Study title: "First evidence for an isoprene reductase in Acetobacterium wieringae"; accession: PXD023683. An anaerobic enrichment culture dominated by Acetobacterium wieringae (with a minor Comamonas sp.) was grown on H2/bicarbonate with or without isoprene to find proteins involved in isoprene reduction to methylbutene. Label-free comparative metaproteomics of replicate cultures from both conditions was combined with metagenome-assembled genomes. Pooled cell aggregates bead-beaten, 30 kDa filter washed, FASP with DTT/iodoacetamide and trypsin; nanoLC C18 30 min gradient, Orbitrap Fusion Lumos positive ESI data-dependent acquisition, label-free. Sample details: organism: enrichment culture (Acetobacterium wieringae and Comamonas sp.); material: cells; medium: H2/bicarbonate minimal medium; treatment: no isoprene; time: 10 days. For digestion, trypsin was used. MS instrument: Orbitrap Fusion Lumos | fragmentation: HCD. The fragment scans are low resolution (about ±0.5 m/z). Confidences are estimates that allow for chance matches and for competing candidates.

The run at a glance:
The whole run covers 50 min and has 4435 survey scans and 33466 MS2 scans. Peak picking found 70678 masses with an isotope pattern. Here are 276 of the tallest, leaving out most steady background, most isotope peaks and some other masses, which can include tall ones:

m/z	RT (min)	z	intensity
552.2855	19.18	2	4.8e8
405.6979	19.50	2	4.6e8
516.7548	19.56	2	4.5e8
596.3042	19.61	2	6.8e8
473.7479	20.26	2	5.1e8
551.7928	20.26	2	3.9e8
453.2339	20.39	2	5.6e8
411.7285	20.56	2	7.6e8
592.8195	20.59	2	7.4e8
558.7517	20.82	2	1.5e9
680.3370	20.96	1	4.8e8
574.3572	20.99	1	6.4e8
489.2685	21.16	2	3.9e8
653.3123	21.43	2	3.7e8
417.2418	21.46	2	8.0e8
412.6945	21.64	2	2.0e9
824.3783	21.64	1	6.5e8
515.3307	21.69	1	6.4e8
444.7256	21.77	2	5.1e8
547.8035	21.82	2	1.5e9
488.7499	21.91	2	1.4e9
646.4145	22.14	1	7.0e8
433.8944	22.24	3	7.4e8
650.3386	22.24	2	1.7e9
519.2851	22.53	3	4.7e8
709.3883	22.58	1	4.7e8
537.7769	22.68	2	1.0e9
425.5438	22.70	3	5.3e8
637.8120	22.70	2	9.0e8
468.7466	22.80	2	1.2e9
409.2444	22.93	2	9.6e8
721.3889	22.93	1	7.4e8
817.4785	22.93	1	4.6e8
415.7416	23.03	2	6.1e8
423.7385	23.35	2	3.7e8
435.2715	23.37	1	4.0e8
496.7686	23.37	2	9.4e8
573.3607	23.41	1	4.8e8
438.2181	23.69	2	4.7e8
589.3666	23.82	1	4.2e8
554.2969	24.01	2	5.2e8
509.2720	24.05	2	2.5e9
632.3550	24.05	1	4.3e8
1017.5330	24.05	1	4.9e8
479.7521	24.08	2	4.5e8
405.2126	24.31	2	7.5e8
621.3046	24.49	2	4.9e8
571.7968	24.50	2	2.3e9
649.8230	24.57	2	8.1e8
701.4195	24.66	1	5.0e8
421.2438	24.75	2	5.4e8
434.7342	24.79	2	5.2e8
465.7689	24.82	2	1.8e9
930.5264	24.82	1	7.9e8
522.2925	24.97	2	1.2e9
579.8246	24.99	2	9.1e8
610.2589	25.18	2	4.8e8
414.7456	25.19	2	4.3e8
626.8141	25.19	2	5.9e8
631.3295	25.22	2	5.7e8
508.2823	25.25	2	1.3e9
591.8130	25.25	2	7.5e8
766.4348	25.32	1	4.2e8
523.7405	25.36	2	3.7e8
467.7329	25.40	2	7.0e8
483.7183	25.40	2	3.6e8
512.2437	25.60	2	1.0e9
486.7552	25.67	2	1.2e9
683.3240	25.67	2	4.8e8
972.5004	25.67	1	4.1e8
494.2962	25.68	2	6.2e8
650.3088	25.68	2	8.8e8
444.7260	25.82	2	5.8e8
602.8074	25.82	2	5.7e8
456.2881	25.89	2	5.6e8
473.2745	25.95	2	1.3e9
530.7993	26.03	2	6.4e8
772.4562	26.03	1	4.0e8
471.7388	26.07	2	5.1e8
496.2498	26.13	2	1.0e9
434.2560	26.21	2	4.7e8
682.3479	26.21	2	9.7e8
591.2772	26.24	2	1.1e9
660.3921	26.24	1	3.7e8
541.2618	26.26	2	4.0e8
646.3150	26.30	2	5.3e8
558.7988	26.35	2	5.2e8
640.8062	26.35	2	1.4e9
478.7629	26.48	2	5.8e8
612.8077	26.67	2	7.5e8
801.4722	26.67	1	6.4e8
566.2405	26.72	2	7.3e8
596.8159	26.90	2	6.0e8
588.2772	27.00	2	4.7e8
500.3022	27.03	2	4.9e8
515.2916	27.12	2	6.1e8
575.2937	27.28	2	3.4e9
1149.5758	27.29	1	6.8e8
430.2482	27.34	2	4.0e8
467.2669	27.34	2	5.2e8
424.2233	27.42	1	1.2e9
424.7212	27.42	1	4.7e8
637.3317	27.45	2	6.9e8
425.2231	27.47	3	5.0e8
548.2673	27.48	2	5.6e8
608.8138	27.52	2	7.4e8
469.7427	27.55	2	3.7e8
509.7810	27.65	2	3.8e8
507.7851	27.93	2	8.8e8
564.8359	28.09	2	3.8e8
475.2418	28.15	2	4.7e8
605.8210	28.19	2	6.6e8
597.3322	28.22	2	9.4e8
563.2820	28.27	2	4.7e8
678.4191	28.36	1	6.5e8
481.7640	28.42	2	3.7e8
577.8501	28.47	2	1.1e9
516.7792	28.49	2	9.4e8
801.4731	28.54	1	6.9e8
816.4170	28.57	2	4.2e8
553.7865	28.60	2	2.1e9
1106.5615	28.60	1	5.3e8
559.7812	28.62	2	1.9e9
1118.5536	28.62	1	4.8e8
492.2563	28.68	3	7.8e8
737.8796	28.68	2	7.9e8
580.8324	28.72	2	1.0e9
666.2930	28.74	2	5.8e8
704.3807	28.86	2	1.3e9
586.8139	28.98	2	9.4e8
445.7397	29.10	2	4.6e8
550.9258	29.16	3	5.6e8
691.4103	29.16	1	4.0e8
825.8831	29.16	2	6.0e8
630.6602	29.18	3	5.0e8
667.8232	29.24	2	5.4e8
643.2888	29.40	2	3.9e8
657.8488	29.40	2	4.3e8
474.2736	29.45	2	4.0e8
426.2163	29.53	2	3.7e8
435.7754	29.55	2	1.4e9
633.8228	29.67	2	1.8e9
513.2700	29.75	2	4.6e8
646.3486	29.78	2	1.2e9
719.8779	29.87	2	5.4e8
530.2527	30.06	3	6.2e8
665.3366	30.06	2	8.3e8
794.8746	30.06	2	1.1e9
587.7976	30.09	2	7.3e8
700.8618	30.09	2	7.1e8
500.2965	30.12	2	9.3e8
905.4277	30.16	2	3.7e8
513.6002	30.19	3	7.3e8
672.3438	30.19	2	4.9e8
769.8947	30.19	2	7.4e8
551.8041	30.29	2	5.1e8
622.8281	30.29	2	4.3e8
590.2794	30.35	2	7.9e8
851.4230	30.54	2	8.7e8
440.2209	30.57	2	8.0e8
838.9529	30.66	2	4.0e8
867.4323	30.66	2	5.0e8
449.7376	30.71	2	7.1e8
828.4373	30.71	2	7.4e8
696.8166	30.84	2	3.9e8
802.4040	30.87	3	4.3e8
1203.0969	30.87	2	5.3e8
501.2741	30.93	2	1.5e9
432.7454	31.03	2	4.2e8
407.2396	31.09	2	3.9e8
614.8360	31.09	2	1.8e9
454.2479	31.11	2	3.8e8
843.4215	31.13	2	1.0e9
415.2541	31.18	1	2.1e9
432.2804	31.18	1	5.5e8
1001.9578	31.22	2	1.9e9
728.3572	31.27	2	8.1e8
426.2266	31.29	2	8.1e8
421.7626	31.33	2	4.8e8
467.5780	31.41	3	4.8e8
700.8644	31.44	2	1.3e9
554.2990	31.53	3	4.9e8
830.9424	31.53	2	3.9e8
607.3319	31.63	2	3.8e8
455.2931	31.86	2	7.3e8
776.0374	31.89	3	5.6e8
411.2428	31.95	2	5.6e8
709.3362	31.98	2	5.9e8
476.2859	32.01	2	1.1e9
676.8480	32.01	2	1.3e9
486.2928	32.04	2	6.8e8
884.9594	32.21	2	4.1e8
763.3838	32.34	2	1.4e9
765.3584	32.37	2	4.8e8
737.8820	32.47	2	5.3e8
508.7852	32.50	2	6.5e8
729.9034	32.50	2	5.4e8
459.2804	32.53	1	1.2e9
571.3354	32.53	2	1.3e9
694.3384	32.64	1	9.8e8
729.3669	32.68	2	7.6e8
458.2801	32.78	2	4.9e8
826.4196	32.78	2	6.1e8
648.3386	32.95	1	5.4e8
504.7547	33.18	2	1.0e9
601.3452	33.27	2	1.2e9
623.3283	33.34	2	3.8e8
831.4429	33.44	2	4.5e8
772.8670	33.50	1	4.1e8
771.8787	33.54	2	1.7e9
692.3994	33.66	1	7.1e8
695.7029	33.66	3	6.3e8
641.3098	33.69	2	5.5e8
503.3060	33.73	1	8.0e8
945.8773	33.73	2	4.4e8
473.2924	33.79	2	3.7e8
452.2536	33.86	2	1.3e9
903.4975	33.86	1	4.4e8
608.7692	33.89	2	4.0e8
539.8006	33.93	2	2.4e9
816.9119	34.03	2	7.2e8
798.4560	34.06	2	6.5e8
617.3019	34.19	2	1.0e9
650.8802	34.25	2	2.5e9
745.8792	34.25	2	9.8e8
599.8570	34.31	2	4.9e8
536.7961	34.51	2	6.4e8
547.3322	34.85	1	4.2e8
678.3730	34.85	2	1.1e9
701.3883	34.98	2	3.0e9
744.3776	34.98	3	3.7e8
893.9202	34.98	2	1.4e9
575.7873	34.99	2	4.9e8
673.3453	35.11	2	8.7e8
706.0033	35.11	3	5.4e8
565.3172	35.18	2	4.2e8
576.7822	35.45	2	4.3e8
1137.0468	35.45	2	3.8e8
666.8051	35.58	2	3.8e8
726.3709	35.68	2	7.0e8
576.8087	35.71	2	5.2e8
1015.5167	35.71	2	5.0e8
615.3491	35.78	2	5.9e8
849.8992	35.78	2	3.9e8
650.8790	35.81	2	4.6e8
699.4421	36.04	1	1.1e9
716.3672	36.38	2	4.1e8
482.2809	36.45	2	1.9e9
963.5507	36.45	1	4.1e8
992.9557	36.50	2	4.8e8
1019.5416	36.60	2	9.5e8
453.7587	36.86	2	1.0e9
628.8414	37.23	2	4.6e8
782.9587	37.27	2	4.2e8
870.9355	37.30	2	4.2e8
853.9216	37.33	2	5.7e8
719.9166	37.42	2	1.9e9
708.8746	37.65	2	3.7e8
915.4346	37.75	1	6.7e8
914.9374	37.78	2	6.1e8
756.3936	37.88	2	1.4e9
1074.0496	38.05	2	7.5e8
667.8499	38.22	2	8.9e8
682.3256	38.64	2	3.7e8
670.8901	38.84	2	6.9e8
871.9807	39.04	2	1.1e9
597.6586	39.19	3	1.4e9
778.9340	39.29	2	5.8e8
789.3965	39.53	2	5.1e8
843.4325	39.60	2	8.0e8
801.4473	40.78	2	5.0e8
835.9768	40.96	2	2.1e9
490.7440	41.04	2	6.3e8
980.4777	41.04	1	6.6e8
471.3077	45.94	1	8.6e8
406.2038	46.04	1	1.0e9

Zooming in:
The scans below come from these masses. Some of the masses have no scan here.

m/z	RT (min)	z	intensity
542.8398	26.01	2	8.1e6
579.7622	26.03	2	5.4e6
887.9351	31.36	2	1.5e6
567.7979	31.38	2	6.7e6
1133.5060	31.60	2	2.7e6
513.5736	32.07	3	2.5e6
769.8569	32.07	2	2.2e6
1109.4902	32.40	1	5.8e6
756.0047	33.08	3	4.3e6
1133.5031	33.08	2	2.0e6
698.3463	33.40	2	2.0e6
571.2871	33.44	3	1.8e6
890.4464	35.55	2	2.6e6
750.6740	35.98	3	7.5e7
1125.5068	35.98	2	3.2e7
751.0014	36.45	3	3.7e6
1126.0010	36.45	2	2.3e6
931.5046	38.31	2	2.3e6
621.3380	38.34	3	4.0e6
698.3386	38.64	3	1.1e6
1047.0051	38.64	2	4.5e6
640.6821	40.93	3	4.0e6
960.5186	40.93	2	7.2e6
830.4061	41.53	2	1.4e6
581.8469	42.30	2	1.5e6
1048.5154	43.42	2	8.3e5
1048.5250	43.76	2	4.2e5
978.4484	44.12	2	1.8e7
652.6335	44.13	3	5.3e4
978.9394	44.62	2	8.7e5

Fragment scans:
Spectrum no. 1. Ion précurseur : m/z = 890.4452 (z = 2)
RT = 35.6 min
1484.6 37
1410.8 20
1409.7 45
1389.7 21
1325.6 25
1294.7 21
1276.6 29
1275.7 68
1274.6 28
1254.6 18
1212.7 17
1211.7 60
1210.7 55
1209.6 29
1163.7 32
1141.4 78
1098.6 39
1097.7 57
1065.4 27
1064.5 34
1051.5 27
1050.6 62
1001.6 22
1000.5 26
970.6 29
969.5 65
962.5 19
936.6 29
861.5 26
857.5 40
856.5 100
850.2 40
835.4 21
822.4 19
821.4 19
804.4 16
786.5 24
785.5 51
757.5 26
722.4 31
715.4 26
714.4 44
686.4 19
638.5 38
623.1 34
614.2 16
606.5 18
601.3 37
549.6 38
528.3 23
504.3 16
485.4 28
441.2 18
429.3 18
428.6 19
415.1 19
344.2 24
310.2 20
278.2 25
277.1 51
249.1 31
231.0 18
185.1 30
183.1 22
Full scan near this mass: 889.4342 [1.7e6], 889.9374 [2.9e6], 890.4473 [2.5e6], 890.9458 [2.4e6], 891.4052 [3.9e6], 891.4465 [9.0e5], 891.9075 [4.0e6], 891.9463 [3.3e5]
What it could be:
* TAHYQLAALQFETTAN selected as M+1 [90%]
Peak assignments: [(310.2, "b(3)"), (485.4, "b(9)(2+)"), (549.6, "b(10)(2+)"), (601.3, "b(5)"), (623.1, "b(11)(2+)"), (686.4, "a(6)"), (714.4, "b(6)"), (715.4, "b(6) isotope"), (757.5, "a(7)"), (785.5, "b(7)"), (786.5, "b(7) isotope"), (856.5, "b(8)"), (857.5, "b(8) isotope"), (969.5, "b(9)"), (970.6, "b(9) isotope"), (1097.7, "b(10)"), (1098.6, "b(10) isotope")]

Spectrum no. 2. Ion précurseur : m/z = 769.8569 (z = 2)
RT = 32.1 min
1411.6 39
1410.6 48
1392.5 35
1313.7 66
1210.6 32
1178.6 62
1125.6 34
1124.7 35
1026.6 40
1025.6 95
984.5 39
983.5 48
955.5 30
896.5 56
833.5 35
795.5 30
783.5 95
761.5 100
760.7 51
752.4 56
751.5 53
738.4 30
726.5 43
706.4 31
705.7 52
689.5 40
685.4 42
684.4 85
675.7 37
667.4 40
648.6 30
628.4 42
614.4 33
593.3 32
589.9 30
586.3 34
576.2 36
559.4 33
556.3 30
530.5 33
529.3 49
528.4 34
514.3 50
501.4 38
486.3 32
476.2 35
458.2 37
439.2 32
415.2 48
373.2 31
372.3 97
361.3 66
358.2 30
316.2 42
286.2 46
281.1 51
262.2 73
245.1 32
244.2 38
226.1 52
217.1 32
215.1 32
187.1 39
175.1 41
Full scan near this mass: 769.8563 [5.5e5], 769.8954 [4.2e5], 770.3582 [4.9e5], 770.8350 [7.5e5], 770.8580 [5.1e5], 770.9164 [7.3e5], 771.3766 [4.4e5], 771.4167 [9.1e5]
What it could be:
* KPSMDFLEDDVDK [99%]
Peak assignments: [(226.1, "b(2)"), (262.2, "y(2)"), (361.3, "y(3)"), (476.2, "y(4)"), (559.4, "b(5)"), (706.4, "b(6)"), (760.7, "p-18(2+)"), (833.5, "y(7)"), (1178.6, "b(10)"), (1313.7, "y(11)"), (1392.5, "b(12)"), (1410.6, "y(12)"), (1411.6, "y(12) isotope")]

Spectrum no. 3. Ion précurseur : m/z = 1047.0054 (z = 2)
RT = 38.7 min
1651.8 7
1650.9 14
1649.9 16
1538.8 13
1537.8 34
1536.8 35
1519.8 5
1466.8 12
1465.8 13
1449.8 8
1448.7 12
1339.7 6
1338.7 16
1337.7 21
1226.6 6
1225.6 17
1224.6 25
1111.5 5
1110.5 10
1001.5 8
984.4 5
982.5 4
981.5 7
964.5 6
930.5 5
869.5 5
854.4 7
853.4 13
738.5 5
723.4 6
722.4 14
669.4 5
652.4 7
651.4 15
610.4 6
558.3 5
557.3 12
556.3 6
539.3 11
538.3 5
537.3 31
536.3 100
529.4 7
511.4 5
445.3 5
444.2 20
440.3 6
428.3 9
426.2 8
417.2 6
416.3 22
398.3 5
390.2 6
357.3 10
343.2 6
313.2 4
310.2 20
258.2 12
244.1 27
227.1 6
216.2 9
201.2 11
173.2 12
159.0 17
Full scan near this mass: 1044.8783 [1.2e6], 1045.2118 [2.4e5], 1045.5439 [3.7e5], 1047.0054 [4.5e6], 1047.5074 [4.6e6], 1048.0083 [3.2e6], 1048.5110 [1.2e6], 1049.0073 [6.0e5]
What it could be:
* TVGWIAQLNEQMADPEYK [99%]
Peak assignments: [(159.0, "immonium W"), (173.2, "a(2)"), (201.2, "b(2)"), (258.2, "b(3)"), (310.2, "y(2)"), (416.3, "a(4)"), (426.2, "b(4)-18"), (444.2, "b(4)"), (445.3, "b(4) isotope"), (529.4, "a(5)"), (536.3, "y(4)"), (537.3, "y(4) isotope"), (539.3, "b(5)-18"), (557.3, "b(5)"), (558.3, "b(5) isotope"), (610.4, "b(6)-18"), (651.4, "y(5)"), (652.4, "y(5) isotope"), (669.4, "y(11)(2+)"), (722.4, "y(6)"), (723.4, "y(6) isotope"), (738.5, "b(7)-18"), (853.4, "y(7)"), (854.4, "y(7) isotope"), (869.5, "b(8)"), (964.5, "y(8)-17"), (981.5, "y(8)"), (982.5, "y(8) isotope"), (1110.5, "y(9)"), (1111.5, "y(9) isotope"), (1224.6, "y(10)"), (1225.6, "y(10) isotope"), (1337.7, "y(11)"), (1338.7, "y(11) isotope"), (1448.7, "y(12)-17"), (1449.8, "y(12)-17 isotope"), (1465.8, "y(12)"), (1466.8, "y(12) isotope"), (1519.8, "y(13)-17"), (1536.8, "y(13)"), (1537.8, "y(13) isotope"), (1649.9, "y(14)"), (1650.9, "y(14) isotope")]

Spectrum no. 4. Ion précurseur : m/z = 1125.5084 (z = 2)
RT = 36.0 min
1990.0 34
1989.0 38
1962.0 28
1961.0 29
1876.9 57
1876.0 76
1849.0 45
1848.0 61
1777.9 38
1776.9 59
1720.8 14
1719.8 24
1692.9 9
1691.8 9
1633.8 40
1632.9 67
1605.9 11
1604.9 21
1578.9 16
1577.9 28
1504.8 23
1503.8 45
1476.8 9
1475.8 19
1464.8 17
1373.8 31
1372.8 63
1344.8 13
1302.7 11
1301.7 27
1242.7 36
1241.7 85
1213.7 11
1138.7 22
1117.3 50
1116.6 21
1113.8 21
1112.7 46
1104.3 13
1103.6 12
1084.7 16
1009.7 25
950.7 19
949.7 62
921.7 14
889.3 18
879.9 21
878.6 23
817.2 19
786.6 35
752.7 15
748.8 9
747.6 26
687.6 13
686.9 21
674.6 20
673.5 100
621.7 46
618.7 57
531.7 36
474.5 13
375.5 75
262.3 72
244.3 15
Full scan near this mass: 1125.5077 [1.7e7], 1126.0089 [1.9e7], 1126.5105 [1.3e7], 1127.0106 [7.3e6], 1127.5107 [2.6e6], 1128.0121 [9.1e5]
What it could be:
* TREGNDLYYEMMESGVIDK [99%]
Peak assignments: [(244.3, "y(2)-18"), (262.3, "y(2)"), (375.5, "y(3)"), (474.5, "y(4)"), (618.7, "y(6)"), (621.7, "b(10)(2+)"), (673.5, "b(6)"), (674.6, "b(6) isotope"), (686.9, "b(11)(2+)"), (747.6, "y(7)"), (748.8, "y(7) isotope"), (752.7, "b(12)(2+)"), (786.6, "b(7)"), (817.2, "b(13)(2+)"), (878.6, "y(8)"), (889.3, "b(15)(2+)"), (921.7, "a(8)"), (949.7, "b(8)"), (950.7, "b(8) isotope"), (1009.7, "y(9)"), (1084.7, "a(9)"), (1112.7, "b(9)"), (1113.8, "b(9) isotope"), (1116.6, "p-18(2+)"), (1138.7, "y(10)"), (1213.7, "a(10)"), (1241.7, "b(10)"), (1242.7, "b(10) isotope"), (1301.7, "y(11)"), (1302.7, "y(11) isotope"), (1344.8, "a(11)"), (1372.8, "b(11)"), (1373.8, "b(11) isotope"), (1464.8, "y(12)"), (1475.8, "a(12)"), (1503.8, "b(12)"), (1504.8, "b(12) isotope"), (1577.9, "y(13)"), (1578.9, "y(13) isotope"), (1604.9, "a(13)"), (1632.9, "b(13)"), (1633.8, "b(13) isotope"), (1719.8, "b(14)"), (1720.8, "b(14) isotope"), (1776.9, "b(15)"), (1777.9, "b(15) isotope"), (1876.0, "b(16)"), (1876.9, "b(16) isotope"), (1989.0, "b(17)"), (1990.0, "b(17) isotope")]

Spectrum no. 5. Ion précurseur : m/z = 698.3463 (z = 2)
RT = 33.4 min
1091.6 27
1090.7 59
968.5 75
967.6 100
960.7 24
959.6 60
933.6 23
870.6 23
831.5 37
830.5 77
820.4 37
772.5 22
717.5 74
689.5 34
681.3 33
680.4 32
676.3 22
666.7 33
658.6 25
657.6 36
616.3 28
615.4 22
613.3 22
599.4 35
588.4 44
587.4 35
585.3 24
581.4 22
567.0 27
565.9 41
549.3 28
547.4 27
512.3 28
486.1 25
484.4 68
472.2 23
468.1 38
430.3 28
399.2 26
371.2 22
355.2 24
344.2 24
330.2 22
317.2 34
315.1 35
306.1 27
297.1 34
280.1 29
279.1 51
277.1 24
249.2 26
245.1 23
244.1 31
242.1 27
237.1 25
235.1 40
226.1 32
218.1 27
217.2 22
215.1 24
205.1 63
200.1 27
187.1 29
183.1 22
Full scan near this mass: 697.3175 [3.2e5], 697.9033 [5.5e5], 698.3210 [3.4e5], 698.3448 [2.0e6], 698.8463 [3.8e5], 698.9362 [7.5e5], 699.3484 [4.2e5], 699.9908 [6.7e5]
What it could be:
* M(+15.99)GTMEIESALVAK [99%]
Peak assignments: [(187.1, "b(2)-18"), (200.1, "y(2)-18"), (205.1, "b(2)"), (218.1, "y(2)"), (306.1, "b(3)"), (317.2, "y(3)"), (430.3, "y(4)"), (588.4, "y(6)"), (689.5, "p-18(2+)"), (717.5, "y(7)"), (830.5, "y(8)"), (831.5, "y(8) isotope"), (959.6, "y(9)"), (960.7, "y(9) isotope"), (1090.7, "y(10)"), (1091.6, "y(10) isotope")]

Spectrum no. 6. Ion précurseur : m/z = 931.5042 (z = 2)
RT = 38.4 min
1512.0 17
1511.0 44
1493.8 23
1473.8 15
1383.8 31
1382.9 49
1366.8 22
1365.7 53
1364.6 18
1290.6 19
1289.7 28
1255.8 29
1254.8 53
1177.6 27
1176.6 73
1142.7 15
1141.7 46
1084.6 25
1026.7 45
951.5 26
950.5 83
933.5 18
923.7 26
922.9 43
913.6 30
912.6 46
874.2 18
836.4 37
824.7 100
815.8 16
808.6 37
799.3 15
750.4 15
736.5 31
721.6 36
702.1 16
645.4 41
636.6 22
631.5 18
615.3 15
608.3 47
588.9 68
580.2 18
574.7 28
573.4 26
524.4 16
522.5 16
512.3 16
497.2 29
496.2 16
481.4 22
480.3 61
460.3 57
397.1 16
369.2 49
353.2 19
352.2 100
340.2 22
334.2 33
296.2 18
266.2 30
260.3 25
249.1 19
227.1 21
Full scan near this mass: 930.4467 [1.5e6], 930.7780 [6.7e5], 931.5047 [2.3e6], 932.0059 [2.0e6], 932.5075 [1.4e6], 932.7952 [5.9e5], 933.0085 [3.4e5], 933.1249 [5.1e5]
What it could be:
* DVHQQLDNPEIISLLK [99%]
Peak assignments: [(260.3, "y(2)"), (334.2, "b(3)-18"), (352.2, "b(3)"), (353.2, "b(3) isotope"), (460.3, "y(4)"), (480.3, "b(4)"), (481.4, "b(4) isotope"), (524.4, "b(9)(2+)"), (573.4, "y(5)"), (580.2, "a(5)"), (588.9, "b(10)(2+)"), (608.3, "b(5)"), (645.4, "b(11)(2+)"), (702.1, "b(12)(2+)"), (721.6, "b(6)"), (815.8, "y(7) or y(14)-18(2+)"), (824.7, "y(14)(2+)"), (836.4, "b(7)"), (874.2, "y(15)(2+)"), (912.6, "y(8)"), (913.6, "y(8) isotope"), (922.9, "p-18(2+)"), (933.5, "b(8)-17"), (950.5, "b(8)"), (951.5, "b(8) isotope"), (1026.7, "y(9)"), (1141.7, "y(10)"), (1142.7, "y(10) isotope"), (1176.6, "b(10)"), (1177.6, "b(10) isotope"), (1254.8, "y(11)"), (1255.8, "y(11) isotope"), (1289.7, "b(11)"), (1290.6, "b(11) isotope"), (1382.9, "y(12)"), (1383.8, "y(12) isotope"), (1493.8, "y(13)-17"), (1511.0, "y(13)"), (1512.0, "y(13) isotope")]

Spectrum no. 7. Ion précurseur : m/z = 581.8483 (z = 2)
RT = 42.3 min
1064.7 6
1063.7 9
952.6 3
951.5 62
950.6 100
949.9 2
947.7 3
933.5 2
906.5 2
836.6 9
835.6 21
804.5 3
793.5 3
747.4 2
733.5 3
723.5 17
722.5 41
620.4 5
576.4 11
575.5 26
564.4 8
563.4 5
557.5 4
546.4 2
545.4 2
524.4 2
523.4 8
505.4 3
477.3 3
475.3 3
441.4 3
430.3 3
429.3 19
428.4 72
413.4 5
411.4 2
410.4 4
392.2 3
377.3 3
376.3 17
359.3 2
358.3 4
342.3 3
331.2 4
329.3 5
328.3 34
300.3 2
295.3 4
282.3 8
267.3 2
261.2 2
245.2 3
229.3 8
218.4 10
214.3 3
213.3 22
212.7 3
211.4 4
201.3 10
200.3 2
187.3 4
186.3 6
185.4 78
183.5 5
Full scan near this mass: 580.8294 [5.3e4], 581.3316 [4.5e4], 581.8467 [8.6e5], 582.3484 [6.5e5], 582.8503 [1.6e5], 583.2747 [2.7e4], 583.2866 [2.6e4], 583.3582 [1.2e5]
What it could be:
* VIDIFFPIAK [99%]
Peak assignments: [(185.4, "a(2)"), (200.3, "y(2)-18"), (201.3, "y(2)-17"), (213.3, "b(2)"), (218.4, "y(2)"), (300.3, "a(3)"), (328.3, "b(3)"), (331.2, "y(3)"), (410.4, "y(4)-18"), (413.4, "a(4)"), (428.4, "y(4)"), (429.3, "y(4) isotope"), (441.4, "b(4)"), (557.5, "y(5)-18"), (575.5, "y(5)"), (576.4, "y(5) isotope"), (722.5, "y(6)"), (723.5, "y(6) isotope"), (835.6, "y(7)"), (836.6, "y(7) isotope"), (950.6, "y(8)"), (951.5, "y(8) isotope"), (1063.7, "y(9)"), (1064.7, "y(9) isotope")]

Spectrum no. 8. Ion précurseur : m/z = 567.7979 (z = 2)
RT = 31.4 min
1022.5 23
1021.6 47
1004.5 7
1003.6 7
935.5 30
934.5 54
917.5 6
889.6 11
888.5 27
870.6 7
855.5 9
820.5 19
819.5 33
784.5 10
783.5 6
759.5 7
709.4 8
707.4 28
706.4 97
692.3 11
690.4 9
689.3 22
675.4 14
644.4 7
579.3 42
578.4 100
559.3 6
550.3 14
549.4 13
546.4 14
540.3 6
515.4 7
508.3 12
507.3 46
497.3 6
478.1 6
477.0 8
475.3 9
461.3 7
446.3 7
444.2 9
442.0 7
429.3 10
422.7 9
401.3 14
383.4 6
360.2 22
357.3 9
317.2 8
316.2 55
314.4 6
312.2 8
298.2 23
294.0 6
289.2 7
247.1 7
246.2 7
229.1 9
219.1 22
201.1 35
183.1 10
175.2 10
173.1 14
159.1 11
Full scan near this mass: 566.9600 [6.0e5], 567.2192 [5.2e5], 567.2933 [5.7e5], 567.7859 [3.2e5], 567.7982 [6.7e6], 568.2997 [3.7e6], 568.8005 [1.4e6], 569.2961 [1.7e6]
What it could be:
* LSDLQAFANR [99%]
Peak assignments: [(173.1, "a(2)"), (175.2, "y(1)"), (183.1, "b(2)-18"), (201.1, "b(2)"), (289.2, "y(2)"), (298.2, "b(3)-18"), (316.2, "b(3)"), (360.2, "y(3)"), (401.3, "a(4)"), (429.3, "b(4)"), (507.3, "y(4)"), (508.3, "y(4) isotope"), (540.3, "b(5)-17"), (578.4, "y(5)"), (579.3, "y(5) isotope"), (689.3, "y(6)-17"), (690.4, "y(6)-17 isotope"), (706.4, "y(6)"), (707.4, "y(6) isotope"), (819.5, "y(7)"), (820.5, "y(7) isotope"), (917.5, "y(8)-17"), (934.5, "y(8)"), (935.5, "y(8) isotope"), (1003.6, "y(9)-18"), (1021.6, "y(9)"), (1022.5, "y(9) isotope")]

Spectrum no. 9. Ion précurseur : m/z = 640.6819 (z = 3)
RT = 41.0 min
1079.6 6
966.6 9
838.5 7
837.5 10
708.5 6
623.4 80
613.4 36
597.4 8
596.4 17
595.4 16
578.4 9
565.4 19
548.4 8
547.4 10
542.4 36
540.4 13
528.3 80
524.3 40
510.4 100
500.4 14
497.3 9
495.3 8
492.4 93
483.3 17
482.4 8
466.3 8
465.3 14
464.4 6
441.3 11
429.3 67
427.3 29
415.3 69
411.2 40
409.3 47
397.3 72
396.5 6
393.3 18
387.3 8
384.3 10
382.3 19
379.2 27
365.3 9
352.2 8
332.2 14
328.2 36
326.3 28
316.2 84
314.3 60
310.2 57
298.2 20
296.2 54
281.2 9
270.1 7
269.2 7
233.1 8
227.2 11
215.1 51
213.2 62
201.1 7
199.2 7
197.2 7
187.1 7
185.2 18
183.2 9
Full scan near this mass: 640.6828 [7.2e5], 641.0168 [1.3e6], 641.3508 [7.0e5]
What it could be:
* VAVIGGGDTALEEALYLTK [90%]
Peak assignments: [(270.1, "b(3)"), (365.3, "b(4)-18"), (497.3, "b(6)"), (524.3, "y(4)"), (540.4, "y(9)(2+)"), (542.4, "b(12)(2+)"), (708.5, "y(6)"), (837.5, "y(7)"), (966.6, "y(8)"), (1079.6, "y(9)")]

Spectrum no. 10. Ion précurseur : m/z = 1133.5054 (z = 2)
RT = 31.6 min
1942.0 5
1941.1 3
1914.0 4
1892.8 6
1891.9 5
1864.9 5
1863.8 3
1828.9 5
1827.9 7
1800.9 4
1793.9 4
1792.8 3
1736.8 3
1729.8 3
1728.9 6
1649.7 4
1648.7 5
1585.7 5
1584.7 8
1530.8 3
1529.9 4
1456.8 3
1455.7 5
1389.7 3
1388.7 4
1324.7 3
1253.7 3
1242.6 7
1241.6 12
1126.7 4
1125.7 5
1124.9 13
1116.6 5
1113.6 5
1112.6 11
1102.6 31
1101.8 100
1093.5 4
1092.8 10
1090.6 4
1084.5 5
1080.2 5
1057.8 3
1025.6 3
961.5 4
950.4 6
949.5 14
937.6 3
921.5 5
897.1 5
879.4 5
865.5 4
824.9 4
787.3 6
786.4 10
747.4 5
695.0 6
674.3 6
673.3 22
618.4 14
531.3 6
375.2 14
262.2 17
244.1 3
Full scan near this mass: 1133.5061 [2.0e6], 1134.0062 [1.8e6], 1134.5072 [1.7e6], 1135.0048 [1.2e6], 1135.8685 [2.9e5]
Against scan 4, the neutral mass is about 15.99 Da heavier. Shared peaks include scan 4's b(7), b(8), b(9), b(10), y(2), y(3), y(6) and y(7). Shifted by that mass, divided by the ion's charge: that scan's b(11) to 1388.7, b(13) to 1648.7, b(13)(2+) to 824.9, b(15) to 1792.8, b(16) to 1891.9.
What it could be:
* TREGNDLYYEM(+15.99)MESGVIDK [95%]
Peak assignments: [(244.1, "y(2)-18"), (262.2, "y(2)"), (375.2, "y(3)"), (531.3, "y(5)"), (618.4, "y(6)"), (673.3, "b(6)"), (674.3, "b(6) isotope"), (747.4, "y(7)"), (786.4, "b(7)"), (787.3, "b(7) isotope"), (824.9, "b(13)(2+)"), (921.5, "a(8)"), (949.5, "b(8)"), (950.4, "b(8) isotope"), (1025.6, "y(9)"), (1084.5, "a(9)"), (1112.6, "b(9)"), (1113.6, "b(9) isotope"), (1241.6, "b(10)"), (1242.6, "b(10) isotope"), (1388.7, "b(11)"), (1389.7, "b(11) isotope"), (1648.7, "b(13)"), (1649.7, "b(13) isotope"), (1792.8, "b(15)"), (1793.9, "b(15) isotope"), (1863.8, "a(16)"), (1891.9, "b(16)"), (1892.8, "b(16) isotope")]

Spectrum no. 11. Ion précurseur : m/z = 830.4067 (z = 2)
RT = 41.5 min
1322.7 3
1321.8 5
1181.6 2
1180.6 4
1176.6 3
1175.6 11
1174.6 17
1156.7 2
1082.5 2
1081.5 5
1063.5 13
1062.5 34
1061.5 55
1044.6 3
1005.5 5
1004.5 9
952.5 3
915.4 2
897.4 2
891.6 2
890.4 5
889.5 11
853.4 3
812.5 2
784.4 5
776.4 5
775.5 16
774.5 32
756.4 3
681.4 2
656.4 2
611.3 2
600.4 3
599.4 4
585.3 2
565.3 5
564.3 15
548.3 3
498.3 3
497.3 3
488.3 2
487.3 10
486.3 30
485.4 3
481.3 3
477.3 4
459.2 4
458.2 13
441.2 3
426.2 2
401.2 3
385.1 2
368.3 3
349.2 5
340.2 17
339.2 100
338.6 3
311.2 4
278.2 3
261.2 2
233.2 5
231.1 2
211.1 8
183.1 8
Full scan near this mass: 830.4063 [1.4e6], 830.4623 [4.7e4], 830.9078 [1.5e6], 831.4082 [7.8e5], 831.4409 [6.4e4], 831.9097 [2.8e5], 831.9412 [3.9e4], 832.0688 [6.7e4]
What it could be:
* (-17.03)-QVQFLGDDPISQAMK [99%]
Peak assignments: [(183.1, "a(2)"), (211.1, "b(2)"), (261.2, "y(2)-17"), (278.2, "y(2)"), (311.2, "a(3)"), (339.2, "b(3)"), (349.2, "y(3)"), (458.2, "a(4)"), (477.3, "y(4)"), (486.3, "b(4)"), (487.3, "b(4) isotope"), (564.3, "y(5)"), (565.3, "y(5) isotope"), (599.4, "b(5)"), (656.4, "b(6)"), (756.4, "y(7)-18"), (774.5, "y(7)"), (775.5, "y(7) isotope"), (889.5, "y(8)"), (890.4, "y(8) isotope"), (1004.5, "y(9)"), (1005.5, "y(9) isotope"), (1044.6, "y(10)-17"), (1061.5, "y(10)"), (1062.5, "y(10) isotope"), (1156.7, "y(11)-18"), (1174.6, "y(11)"), (1175.6, "y(11) isotope"), (1321.8, "y(12)"), (1322.7, "y(12) isotope")]

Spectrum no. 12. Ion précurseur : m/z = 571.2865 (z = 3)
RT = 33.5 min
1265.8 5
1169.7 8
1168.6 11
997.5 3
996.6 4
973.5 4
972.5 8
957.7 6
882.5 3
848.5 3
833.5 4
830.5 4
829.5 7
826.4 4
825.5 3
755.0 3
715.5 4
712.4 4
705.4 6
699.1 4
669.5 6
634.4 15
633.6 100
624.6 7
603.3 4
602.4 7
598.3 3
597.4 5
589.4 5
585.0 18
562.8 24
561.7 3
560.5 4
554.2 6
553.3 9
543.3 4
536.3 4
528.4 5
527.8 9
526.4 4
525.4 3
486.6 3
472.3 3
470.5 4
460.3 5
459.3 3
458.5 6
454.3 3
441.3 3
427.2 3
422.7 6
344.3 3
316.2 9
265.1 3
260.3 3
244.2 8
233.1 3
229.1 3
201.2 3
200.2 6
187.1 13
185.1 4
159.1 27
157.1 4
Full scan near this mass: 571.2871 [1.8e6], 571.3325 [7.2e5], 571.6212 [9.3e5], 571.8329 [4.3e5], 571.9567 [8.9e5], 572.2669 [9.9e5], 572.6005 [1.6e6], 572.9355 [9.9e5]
What it could be:
* SVEMPPVFIDHGQGAK [99%]
Peak assignments: [(159.1, "a(2)"), (187.1, "b(2)"), (200.2, "y(2)-18"), (316.2, "b(3)"), (460.3, "y(5)"), (527.8, "y(10)-17(2+) or y(10)-18(2+)"), (585.0, "y(11)(2+)"), (597.4, "y(6)"), (633.6, "y(12)(2+)"), (699.1, "y(13)(2+)"), (825.5, "y(8)"), (972.5, "y(9)"), (973.5, "y(9) isotope"), (1168.6, "y(11)"), (1169.7, "y(11) isotope"), (1265.8, "y(12)")]

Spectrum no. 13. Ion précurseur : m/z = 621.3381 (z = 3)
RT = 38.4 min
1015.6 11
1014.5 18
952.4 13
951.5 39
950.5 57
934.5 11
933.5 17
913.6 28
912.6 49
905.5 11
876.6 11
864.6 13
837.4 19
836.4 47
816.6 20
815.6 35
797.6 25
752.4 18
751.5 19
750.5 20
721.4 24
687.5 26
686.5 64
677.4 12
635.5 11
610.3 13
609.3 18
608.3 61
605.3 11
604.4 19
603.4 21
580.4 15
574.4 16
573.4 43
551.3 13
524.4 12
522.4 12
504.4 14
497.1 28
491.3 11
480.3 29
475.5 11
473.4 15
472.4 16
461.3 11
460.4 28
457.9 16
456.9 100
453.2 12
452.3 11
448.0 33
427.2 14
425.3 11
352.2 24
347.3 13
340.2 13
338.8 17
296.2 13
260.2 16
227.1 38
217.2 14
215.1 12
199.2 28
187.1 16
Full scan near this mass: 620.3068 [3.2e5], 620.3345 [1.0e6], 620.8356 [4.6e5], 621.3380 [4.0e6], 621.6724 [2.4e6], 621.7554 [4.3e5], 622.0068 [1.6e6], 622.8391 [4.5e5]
Same neutral mass as scan 6, at another charge and at about the same time. The peaks in common include that scan's b(6), b(7), b(8), b(9)(2+), y(2), y(4), y(5) and y(8).
What it could be:
* DVHQQLDNPEIISLLK [99%]
Peak assignments: [(187.1, "a(2)"), (215.1, "b(2)"), (260.2, "y(2)"), (352.2, "b(3)"), (448.0, "y(8)-18(2+)"), (452.3, "a(4)"), (456.9, "y(8)(2+)"), (460.4, "y(4)"), (461.3, "y(4) isotope"), (480.3, "b(4)"), (524.4, "b(9)(2+)"), (573.4, "y(5)"), (574.4, "y(5) isotope"), (608.3, "b(5)"), (609.3, "b(5) isotope"), (686.5, "y(6)"), (687.5, "y(6) isotope"), (721.4, "b(6)"), (797.6, "y(7)-18"), (815.6, "y(7)"), (816.6, "y(7) isotope"), (836.4, "b(7)"), (837.4, "b(7) isotope"), (912.6, "y(8)"), (913.6, "y(8) isotope"), (950.5, "b(8)"), (951.5, "b(8) isotope")]

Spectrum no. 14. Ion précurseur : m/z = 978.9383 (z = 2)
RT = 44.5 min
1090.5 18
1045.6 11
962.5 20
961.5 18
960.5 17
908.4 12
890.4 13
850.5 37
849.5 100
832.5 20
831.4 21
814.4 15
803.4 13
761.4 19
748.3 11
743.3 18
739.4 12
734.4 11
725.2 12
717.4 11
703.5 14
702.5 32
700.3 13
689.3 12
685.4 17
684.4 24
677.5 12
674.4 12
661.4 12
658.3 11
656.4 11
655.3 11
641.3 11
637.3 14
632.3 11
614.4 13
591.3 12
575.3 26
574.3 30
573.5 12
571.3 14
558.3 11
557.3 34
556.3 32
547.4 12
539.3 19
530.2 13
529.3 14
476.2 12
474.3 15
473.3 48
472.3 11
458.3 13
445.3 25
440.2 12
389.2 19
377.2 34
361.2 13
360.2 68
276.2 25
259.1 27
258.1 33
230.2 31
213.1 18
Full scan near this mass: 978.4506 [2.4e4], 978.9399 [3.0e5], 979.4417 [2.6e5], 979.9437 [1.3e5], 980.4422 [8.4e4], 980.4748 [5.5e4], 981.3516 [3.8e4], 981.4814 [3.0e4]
What it could be:
* SAN(+0.98)DSVGEFSIPDFLTQE [90%]
Peak assignments: [(258.1, "y(2)-18"), (276.2, "y(2)"), (360.2, "y(3)-17"), (377.2, "y(3)"), (389.2, "b(4)"), (458.3, "b(5)-18"), (472.3, "y(4)-18"), (476.2, "b(5)"), (557.3, "b(6)-18"), (575.3, "b(6)"), (614.4, "b(7)-18"), (632.3, "b(7)"), (637.3, "y(5)"), (734.4, "y(6)-18"), (743.3, "b(8)-18"), (761.4, "b(8)"), (831.4, "y(7)-18"), (849.5, "y(7)"), (850.5, "y(7) isotope"), (890.4, "b(9)-18"), (908.4, "b(9)"), (962.5, "y(8)"), (1090.5, "b(11)-18")]

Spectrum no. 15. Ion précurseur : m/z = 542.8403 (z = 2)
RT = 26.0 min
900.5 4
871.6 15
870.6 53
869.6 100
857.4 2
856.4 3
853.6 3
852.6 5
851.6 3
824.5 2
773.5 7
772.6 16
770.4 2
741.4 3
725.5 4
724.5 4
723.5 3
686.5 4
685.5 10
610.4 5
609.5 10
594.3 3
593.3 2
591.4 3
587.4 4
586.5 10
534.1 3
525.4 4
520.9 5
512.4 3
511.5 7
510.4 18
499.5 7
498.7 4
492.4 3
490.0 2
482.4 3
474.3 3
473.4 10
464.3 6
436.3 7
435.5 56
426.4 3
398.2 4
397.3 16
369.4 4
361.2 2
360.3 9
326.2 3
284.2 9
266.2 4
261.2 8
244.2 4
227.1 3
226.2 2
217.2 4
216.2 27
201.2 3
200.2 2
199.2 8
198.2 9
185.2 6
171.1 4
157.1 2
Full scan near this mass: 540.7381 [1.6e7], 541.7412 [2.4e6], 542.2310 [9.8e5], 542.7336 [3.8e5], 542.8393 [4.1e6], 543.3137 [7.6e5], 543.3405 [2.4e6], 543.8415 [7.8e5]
What it could be:
* SKPSVIIVNK [99%]
Peak assignments: [(198.2, "b(2)-18"), (216.2, "b(2)"), (244.2, "y(2)-17"), (261.2, "y(2)"), (360.3, "y(3)"), (361.2, "y(3) isotope"), (435.5, "y(8)(2+)"), (473.4, "y(4)"), (474.3, "y(4) isotope"), (482.4, "b(5)-17"), (586.5, "y(5)"), (587.4, "y(5) isotope"), (594.3, "b(6)-18"), (685.5, "y(6)"), (686.5, "y(6) isotope"), (725.5, "b(7)"), (772.6, "y(7)"), (773.5, "y(7) isotope"), (824.5, "b(8)"), (851.6, "y(8)-18"), (852.6, "y(8)-17"), (853.6, "y(8)-17 isotope"), (869.6, "y(8)"), (870.6, "y(8) isotope")]

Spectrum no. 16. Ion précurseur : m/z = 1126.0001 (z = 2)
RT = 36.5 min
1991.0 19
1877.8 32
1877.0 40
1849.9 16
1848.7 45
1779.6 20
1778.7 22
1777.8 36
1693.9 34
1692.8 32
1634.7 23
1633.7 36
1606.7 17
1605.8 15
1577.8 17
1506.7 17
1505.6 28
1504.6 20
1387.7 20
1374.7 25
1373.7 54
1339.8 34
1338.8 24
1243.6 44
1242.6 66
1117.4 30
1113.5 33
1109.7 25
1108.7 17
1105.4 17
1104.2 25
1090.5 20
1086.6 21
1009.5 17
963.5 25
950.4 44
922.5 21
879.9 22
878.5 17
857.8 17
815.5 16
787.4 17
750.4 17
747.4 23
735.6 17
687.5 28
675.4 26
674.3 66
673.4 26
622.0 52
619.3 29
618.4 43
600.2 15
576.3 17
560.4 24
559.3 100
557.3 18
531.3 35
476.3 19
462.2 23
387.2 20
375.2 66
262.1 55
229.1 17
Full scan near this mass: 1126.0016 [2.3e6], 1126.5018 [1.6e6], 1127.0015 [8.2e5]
Against scan 4, this peptide measures about 0.98 Da heavier. Recurring here: scan 4's b(10)(2+), y(2), y(3), y(6), y(7), y(8), y(9) and y(13).
What it could be:
* TREGN(+0.98)DLYYEMMESGVIDK [98%]
Peak assignments: [(262.1, "y(2)"), (375.2, "y(3)"), (387.2, "b(3)"), (531.3, "y(5)"), (557.3, "b(9)(2+)"), (559.3, "b(5)"), (560.4, "b(5) isotope"), (618.4, "y(6)"), (622.0, "b(10)(2+)"), (674.3, "b(6)"), (675.4, "b(6) isotope"), (687.5, "b(11)(2+)"), (747.4, "y(7)"), (787.4, "b(7)"), (878.5, "y(8)"), (922.5, "a(8)"), (950.4, "b(8)"), (1009.5, "y(9)"), (1113.5, "b(9)"), (1117.4, "p-18(2+)"), (1242.6, "b(10)"), (1243.6, "b(10) isotope"), (1373.7, "b(11)"), (1374.7, "b(11) isotope"), (1504.6, "b(12)"), (1577.8, "y(13)"), (1633.7, "b(13)"), (1634.7, "b(13) isotope"), (1692.8, "y(14)"), (1693.9, "y(14) isotope"), (1777.8, "b(15)"), (1778.7, "b(15) isotope"), (1877.0, "b(16)"), (1877.8, "b(16) isotope")]

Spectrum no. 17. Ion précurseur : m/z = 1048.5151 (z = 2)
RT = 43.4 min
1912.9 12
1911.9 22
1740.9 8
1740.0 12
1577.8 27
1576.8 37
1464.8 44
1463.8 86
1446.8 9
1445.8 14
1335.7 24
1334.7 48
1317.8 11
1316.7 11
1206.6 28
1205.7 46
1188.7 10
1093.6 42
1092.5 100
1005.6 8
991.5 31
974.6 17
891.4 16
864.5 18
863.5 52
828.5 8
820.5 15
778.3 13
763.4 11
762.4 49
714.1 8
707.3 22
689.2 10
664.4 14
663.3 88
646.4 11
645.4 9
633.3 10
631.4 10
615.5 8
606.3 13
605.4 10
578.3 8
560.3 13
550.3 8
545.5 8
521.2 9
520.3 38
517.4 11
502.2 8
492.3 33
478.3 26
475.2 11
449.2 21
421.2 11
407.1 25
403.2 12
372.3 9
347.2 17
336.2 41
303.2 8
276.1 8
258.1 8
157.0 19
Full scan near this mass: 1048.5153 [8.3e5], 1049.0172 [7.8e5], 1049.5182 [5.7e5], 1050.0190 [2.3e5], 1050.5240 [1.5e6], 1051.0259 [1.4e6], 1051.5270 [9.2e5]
What it could be:
* AIN(+0.98)GYIEEITQTVGQMAEK [95%]
Peak assignments: [(157.0, "a(2)"), (258.1, "y(2)-18"), (276.1, "y(2)"), (347.2, "y(3)"), (478.3, "y(4)"), (492.3, "a(5)"), (502.2, "b(5)-18"), (520.3, "b(5)"), (521.2, "b(5) isotope"), (605.4, "a(6)"), (606.3, "y(5)"), (615.5, "b(6)-18"), (633.3, "b(6)"), (645.4, "y(6)-18"), (646.4, "y(6)-17"), (663.3, "y(6)"), (664.4, "y(6) isotope"), (762.4, "y(7) or b(7)"), (863.5, "y(8)"), (864.5, "y(8) isotope"), (891.4, "b(8)"), (991.5, "y(9)"), (1092.5, "y(10)"), (1093.6, "y(10) isotope"), (1188.7, "y(11)-17"), (1205.7, "y(11)"), (1206.6, "y(11) isotope"), (1316.7, "b(12)-18 or y(12)-18"), (1317.8, "y(12)-17 or b(12)-17"), (1334.7, "y(12)"), (1335.7, "y(12) isotope"), (1445.8, "y(13)-18"), (1446.8, "y(13)-18 isotope"), (1463.8, "y(13)"), (1464.8, "y(13) isotope"), (1576.8, "y(14)"), (1577.8, "y(14) isotope"), (1740.0, "y(15)"), (1740.9, "y(15) isotope"), (1911.9, "y(17)"), (1912.9, "y(17) isotope")]

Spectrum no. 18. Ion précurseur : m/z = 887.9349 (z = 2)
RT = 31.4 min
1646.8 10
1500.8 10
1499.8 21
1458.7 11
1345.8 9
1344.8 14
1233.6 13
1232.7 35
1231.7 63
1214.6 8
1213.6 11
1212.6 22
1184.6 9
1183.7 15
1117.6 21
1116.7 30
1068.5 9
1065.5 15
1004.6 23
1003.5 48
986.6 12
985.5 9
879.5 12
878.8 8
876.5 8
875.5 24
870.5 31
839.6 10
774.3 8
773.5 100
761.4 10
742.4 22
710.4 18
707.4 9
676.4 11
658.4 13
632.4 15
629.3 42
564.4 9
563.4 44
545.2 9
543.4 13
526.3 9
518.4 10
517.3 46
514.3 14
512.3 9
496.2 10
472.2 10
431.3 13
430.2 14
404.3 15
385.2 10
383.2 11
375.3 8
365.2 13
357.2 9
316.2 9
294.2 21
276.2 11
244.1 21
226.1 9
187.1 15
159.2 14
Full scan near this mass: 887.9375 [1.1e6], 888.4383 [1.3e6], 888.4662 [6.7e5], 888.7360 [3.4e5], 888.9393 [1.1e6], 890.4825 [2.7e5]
What it could be:
* KFSTQDQTEFPTAFK [99%]
Peak assignments: [(276.2, "b(2)"), (294.2, "y(2)"), (365.2, "y(3)"), (563.4, "y(5)"), (707.4, "b(6)"), (710.4, "y(6)"), (839.6, "y(7)"), (878.8, "p-18(2+)"), (1065.5, "b(9)"), (1068.5, "y(9)"), (1183.7, "y(10)"), (1184.6, "y(10) isotope"), (1212.6, "b(10)"), (1213.6, "b(10) isotope"), (1499.8, "y(13)"), (1500.8, "y(13) isotope"), (1646.8, "y(14)")]

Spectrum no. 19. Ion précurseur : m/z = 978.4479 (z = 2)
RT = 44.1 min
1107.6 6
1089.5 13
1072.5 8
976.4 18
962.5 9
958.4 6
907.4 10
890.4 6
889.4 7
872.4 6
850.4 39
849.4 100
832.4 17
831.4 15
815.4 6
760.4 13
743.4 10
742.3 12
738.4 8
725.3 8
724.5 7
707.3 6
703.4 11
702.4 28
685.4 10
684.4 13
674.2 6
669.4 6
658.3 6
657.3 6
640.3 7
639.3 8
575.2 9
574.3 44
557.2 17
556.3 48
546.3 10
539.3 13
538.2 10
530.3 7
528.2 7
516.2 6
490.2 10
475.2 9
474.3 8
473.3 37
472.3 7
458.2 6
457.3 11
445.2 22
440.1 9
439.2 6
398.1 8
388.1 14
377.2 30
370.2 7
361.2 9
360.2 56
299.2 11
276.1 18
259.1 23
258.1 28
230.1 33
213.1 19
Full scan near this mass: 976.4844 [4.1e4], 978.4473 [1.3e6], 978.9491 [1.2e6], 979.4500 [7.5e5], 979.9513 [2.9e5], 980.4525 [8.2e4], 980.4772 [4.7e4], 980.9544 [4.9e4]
Against scan 14, the neutral mass is about 0.98 Da lighter. The peaks in common include scan 14's y(2), y(3), y(7) and y(8).
What it could be:
* SANDSVGEFSIPDFLTQE [98%]
Peak assignments: [(258.1, "y(2)-18"), (276.1, "y(2)"), (360.2, "a(4) or y(3)-17"), (370.2, "b(4)-18"), (377.2, "y(3)"), (388.1, "b(4)"), (457.3, "b(5)-18"), (472.3, "y(4)-18"), (475.2, "b(5)"), (490.2, "y(4)"), (546.3, "a(6)"), (556.3, "b(6)-18"), (574.3, "b(6)"), (575.2, "b(6) isotope"), (742.3, "b(8)-18"), (760.4, "b(8)"), (831.4, "y(7)-18"), (832.4, "y(7)-17"), (849.4, "y(7)"), (850.4, "y(7) isotope"), (889.4, "b(9)-18"), (907.4, "b(9)"), (962.5, "y(8)"), (976.4, "b(10)-18"), (1089.5, "b(11)-18"), (1107.6, "b(11)")]

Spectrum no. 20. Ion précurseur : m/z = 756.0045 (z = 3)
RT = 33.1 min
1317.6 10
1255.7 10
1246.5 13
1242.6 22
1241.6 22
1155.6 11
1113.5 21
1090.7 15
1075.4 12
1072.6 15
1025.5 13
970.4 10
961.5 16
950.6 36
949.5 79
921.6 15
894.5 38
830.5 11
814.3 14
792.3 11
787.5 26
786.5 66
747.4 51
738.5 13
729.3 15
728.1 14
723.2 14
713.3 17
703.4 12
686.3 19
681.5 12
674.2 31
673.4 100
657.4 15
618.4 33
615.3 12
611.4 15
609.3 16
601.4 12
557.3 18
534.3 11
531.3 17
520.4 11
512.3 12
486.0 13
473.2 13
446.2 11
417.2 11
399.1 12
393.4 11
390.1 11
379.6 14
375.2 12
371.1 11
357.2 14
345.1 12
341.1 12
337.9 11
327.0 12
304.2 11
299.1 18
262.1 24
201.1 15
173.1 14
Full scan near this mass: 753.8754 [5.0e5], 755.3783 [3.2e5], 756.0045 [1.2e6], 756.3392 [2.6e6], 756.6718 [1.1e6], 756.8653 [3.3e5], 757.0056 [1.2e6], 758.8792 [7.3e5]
Same neutral mass as scan 10, at another charge. A modification may sit on another residue here, which would move the fragments between the two sites. Shared peaks include that scan's b(8), b(10), y(2), y(3), y(5), y(6), y(7) and y(9).
What it could be:
* TREGNDLYYEMM(+15.99)ESGVIDK [95%]
Peak assignments: [(262.1, "y(2)"), (357.2, "y(3)-18"), (375.2, "y(3)"), (531.3, "y(5)"), (601.4, "y(6)-17"), (618.4, "y(6)"), (673.4, "b(6)"), (674.2, "b(6) isotope"), (747.4, "y(7)"), (786.5, "b(7)"), (787.5, "b(7) isotope"), (894.5, "y(8)"), (949.5, "b(8)"), (950.6, "b(8) isotope"), (1025.5, "y(9)"), (1241.6, "b(10)"), (1242.6, "b(10) isotope"), (1317.6, "y(11)")]

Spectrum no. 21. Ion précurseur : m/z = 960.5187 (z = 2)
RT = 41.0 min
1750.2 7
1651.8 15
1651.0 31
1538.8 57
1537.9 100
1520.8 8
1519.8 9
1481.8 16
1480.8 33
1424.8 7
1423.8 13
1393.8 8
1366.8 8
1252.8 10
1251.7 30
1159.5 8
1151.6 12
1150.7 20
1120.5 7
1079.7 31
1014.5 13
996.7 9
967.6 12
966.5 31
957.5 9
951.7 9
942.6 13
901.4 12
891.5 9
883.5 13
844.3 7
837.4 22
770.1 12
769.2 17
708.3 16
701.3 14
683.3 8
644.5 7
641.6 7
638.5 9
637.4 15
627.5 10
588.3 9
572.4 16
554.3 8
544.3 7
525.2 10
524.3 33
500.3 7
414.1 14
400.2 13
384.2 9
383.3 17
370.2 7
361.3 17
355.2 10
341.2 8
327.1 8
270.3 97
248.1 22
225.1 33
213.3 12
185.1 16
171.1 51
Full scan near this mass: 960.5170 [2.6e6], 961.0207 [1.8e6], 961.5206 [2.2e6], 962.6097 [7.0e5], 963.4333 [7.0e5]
Same neutral mass as scan 9, at another charge and at about the same time. Shared peaks include scan 9's b(3), y(4), y(6), y(7), y(8) and y(9).
What it could be:
* VAVIGGGDTALEEALYLTK [99%]
Peak assignments: [(171.1, "b(2)"), (248.1, "y(2)"), (270.3, "b(3)"), (355.2, "a(4)"), (361.3, "y(3)"), (383.3, "b(4)"), (524.3, "y(4)"), (525.2, "y(4) isotope"), (554.3, "b(7)"), (637.4, "y(5)"), (641.6, "a(8)"), (708.3, "y(6)"), (837.4, "y(7)"), (951.7, "p-18(2+)"), (966.5, "y(8)"), (967.6, "y(8) isotope"), (1079.7, "y(9)"), (1150.7, "y(10)"), (1151.6, "y(10) isotope"), (1251.7, "y(11)"), (1252.8, "y(11) isotope"), (1366.8, "y(12)"), (1423.8, "y(13)"), (1424.8, "y(13) isotope"), (1480.8, "y(14)"), (1481.8, "y(14) isotope"), (1519.8, "y(15)-18"), (1520.8, "y(15)-18 isotope"), (1537.9, "y(15)"), (1538.8, "y(15) isotope"), (1651.0, "y(16)"), (1651.8, "y(16) isotope"), (1750.2, "y(17)")]

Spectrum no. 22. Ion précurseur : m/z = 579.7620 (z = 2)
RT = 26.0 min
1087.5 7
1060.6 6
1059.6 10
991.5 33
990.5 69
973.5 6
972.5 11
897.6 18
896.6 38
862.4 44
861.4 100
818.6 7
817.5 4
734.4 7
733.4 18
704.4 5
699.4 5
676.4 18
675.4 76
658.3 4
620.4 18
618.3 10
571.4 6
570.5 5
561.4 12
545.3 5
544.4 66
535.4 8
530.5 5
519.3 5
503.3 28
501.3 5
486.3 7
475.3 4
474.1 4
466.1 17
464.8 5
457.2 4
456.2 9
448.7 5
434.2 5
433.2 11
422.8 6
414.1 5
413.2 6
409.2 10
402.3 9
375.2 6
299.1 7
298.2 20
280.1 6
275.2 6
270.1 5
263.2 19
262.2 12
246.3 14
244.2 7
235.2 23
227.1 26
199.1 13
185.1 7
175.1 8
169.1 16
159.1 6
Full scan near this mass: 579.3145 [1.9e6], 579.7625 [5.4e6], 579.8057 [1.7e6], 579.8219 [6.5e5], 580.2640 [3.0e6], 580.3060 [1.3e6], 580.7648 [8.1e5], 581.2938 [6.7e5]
What it could be:
* APEWGDQEAR [99%]
Peak assignments: [(159.1, "immonium W"), (169.1, "b(2)"), (175.1, "y(1)"), (246.3, "y(2)"), (270.1, "a(3)"), (280.1, "b(3)-18"), (298.2, "b(3)"), (375.2, "y(3)"), (456.2, "a(4)"), (466.1, "b(4)-18"), (486.3, "y(4)-17"), (503.3, "y(4)"), (535.4, "y(9)-18(2+)"), (544.4, "y(9)(2+)"), (618.3, "y(5)"), (658.3, "y(6)-17"), (675.4, "y(6)"), (676.4, "y(6) isotope"), (861.4, "y(7)"), (862.4, "y(7) isotope"), (972.5, "y(8)-18"), (990.5, "y(8)"), (991.5, "y(8) isotope"), (1087.5, "y(9)")]

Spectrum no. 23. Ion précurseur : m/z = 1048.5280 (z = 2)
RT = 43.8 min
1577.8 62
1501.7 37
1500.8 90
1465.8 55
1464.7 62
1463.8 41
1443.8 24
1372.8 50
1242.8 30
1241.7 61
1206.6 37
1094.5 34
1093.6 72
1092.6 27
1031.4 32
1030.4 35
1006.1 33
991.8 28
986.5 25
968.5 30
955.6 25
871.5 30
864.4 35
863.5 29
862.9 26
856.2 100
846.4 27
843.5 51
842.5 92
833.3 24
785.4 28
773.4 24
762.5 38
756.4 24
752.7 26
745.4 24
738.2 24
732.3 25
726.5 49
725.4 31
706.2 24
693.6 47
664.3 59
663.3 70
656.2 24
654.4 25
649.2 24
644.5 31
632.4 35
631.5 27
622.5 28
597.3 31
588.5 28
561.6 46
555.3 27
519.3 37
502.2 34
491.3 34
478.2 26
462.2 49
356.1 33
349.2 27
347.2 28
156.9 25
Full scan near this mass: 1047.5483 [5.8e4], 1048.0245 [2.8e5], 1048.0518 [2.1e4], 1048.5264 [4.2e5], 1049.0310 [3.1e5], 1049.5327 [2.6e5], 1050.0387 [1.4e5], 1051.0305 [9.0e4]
What it could be:
* AINGYIEEITQTVGQMAEK selected as M+1 [98%]
Peak assignments: [(347.2, "y(3)"), (478.2, "y(4)"), (491.3, "a(5)"), (502.2, "b(5)-17"), (519.3, "b(5)"), (632.4, "b(6)"), (663.3, "y(6)"), (732.3, "y(13)(2+)"), (745.4, "y(7)-17"), (762.5, "y(7)"), (846.4, "y(8)-17"), (863.5, "y(8)"), (986.5, "b(9)-17"), (1092.6, "y(10)"), (1463.8, "y(13)")]

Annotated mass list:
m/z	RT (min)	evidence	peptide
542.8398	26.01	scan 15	SKPSVIIVNK
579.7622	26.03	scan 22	APEWGDQEAR
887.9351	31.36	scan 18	KFSTQDQTEFPTAFK
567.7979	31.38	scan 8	LSDLQAFANR
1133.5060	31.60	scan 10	TREGNDLYYEM(+15.99)MESGVIDK
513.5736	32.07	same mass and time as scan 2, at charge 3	KPSMDFLEDDVDK
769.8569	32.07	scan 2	KPSMDFLEDDVDK
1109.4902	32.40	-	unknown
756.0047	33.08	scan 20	TREGNDLYYEMM(+15.99)ESGVIDK
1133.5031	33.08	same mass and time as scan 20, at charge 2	TREGNDLYYEMM(+15.99)ESGVIDK
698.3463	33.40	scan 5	M(+15.99)GTMEIESALVAK
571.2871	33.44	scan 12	SVEMPPVFIDHGQGAK
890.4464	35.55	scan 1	TAHYQLAALQFETTAN selected as M+1
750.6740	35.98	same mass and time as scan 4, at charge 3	TREGNDLYYEMMESGVIDK
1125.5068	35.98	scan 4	TREGNDLYYEMMESGVIDK
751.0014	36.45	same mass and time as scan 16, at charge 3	TREGN(+0.98)DLYYEMMESGVIDK
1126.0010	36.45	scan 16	TREGN(+0.98)DLYYEMMESGVIDK
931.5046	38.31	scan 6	DVHQQLDNPEIISLLK
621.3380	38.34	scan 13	DVHQQLDNPEIISLLK
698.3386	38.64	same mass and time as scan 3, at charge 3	TVGWIAQLNEQMADPEYK
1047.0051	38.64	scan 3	TVGWIAQLNEQMADPEYK
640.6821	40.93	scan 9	VAVIGGGDTALEEALYLTK
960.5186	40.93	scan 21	VAVIGGGDTALEEALYLTK
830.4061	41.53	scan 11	(-17.03)-QVQFLGDDPISQAMK
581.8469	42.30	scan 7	VIDIFFPIAK
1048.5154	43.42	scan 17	AIN(+0.98)GYIEEITQTVGQMAEK
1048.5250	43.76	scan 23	AINGYIEEITQTVGQMAEK selected as M+1
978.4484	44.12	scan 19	SANDSVGEFSIPDFLTQE
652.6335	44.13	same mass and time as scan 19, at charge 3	SANDSVGEFSIPDFLTQE
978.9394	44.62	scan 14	SAN(+0.98)DSVGEFSIPDFLTQE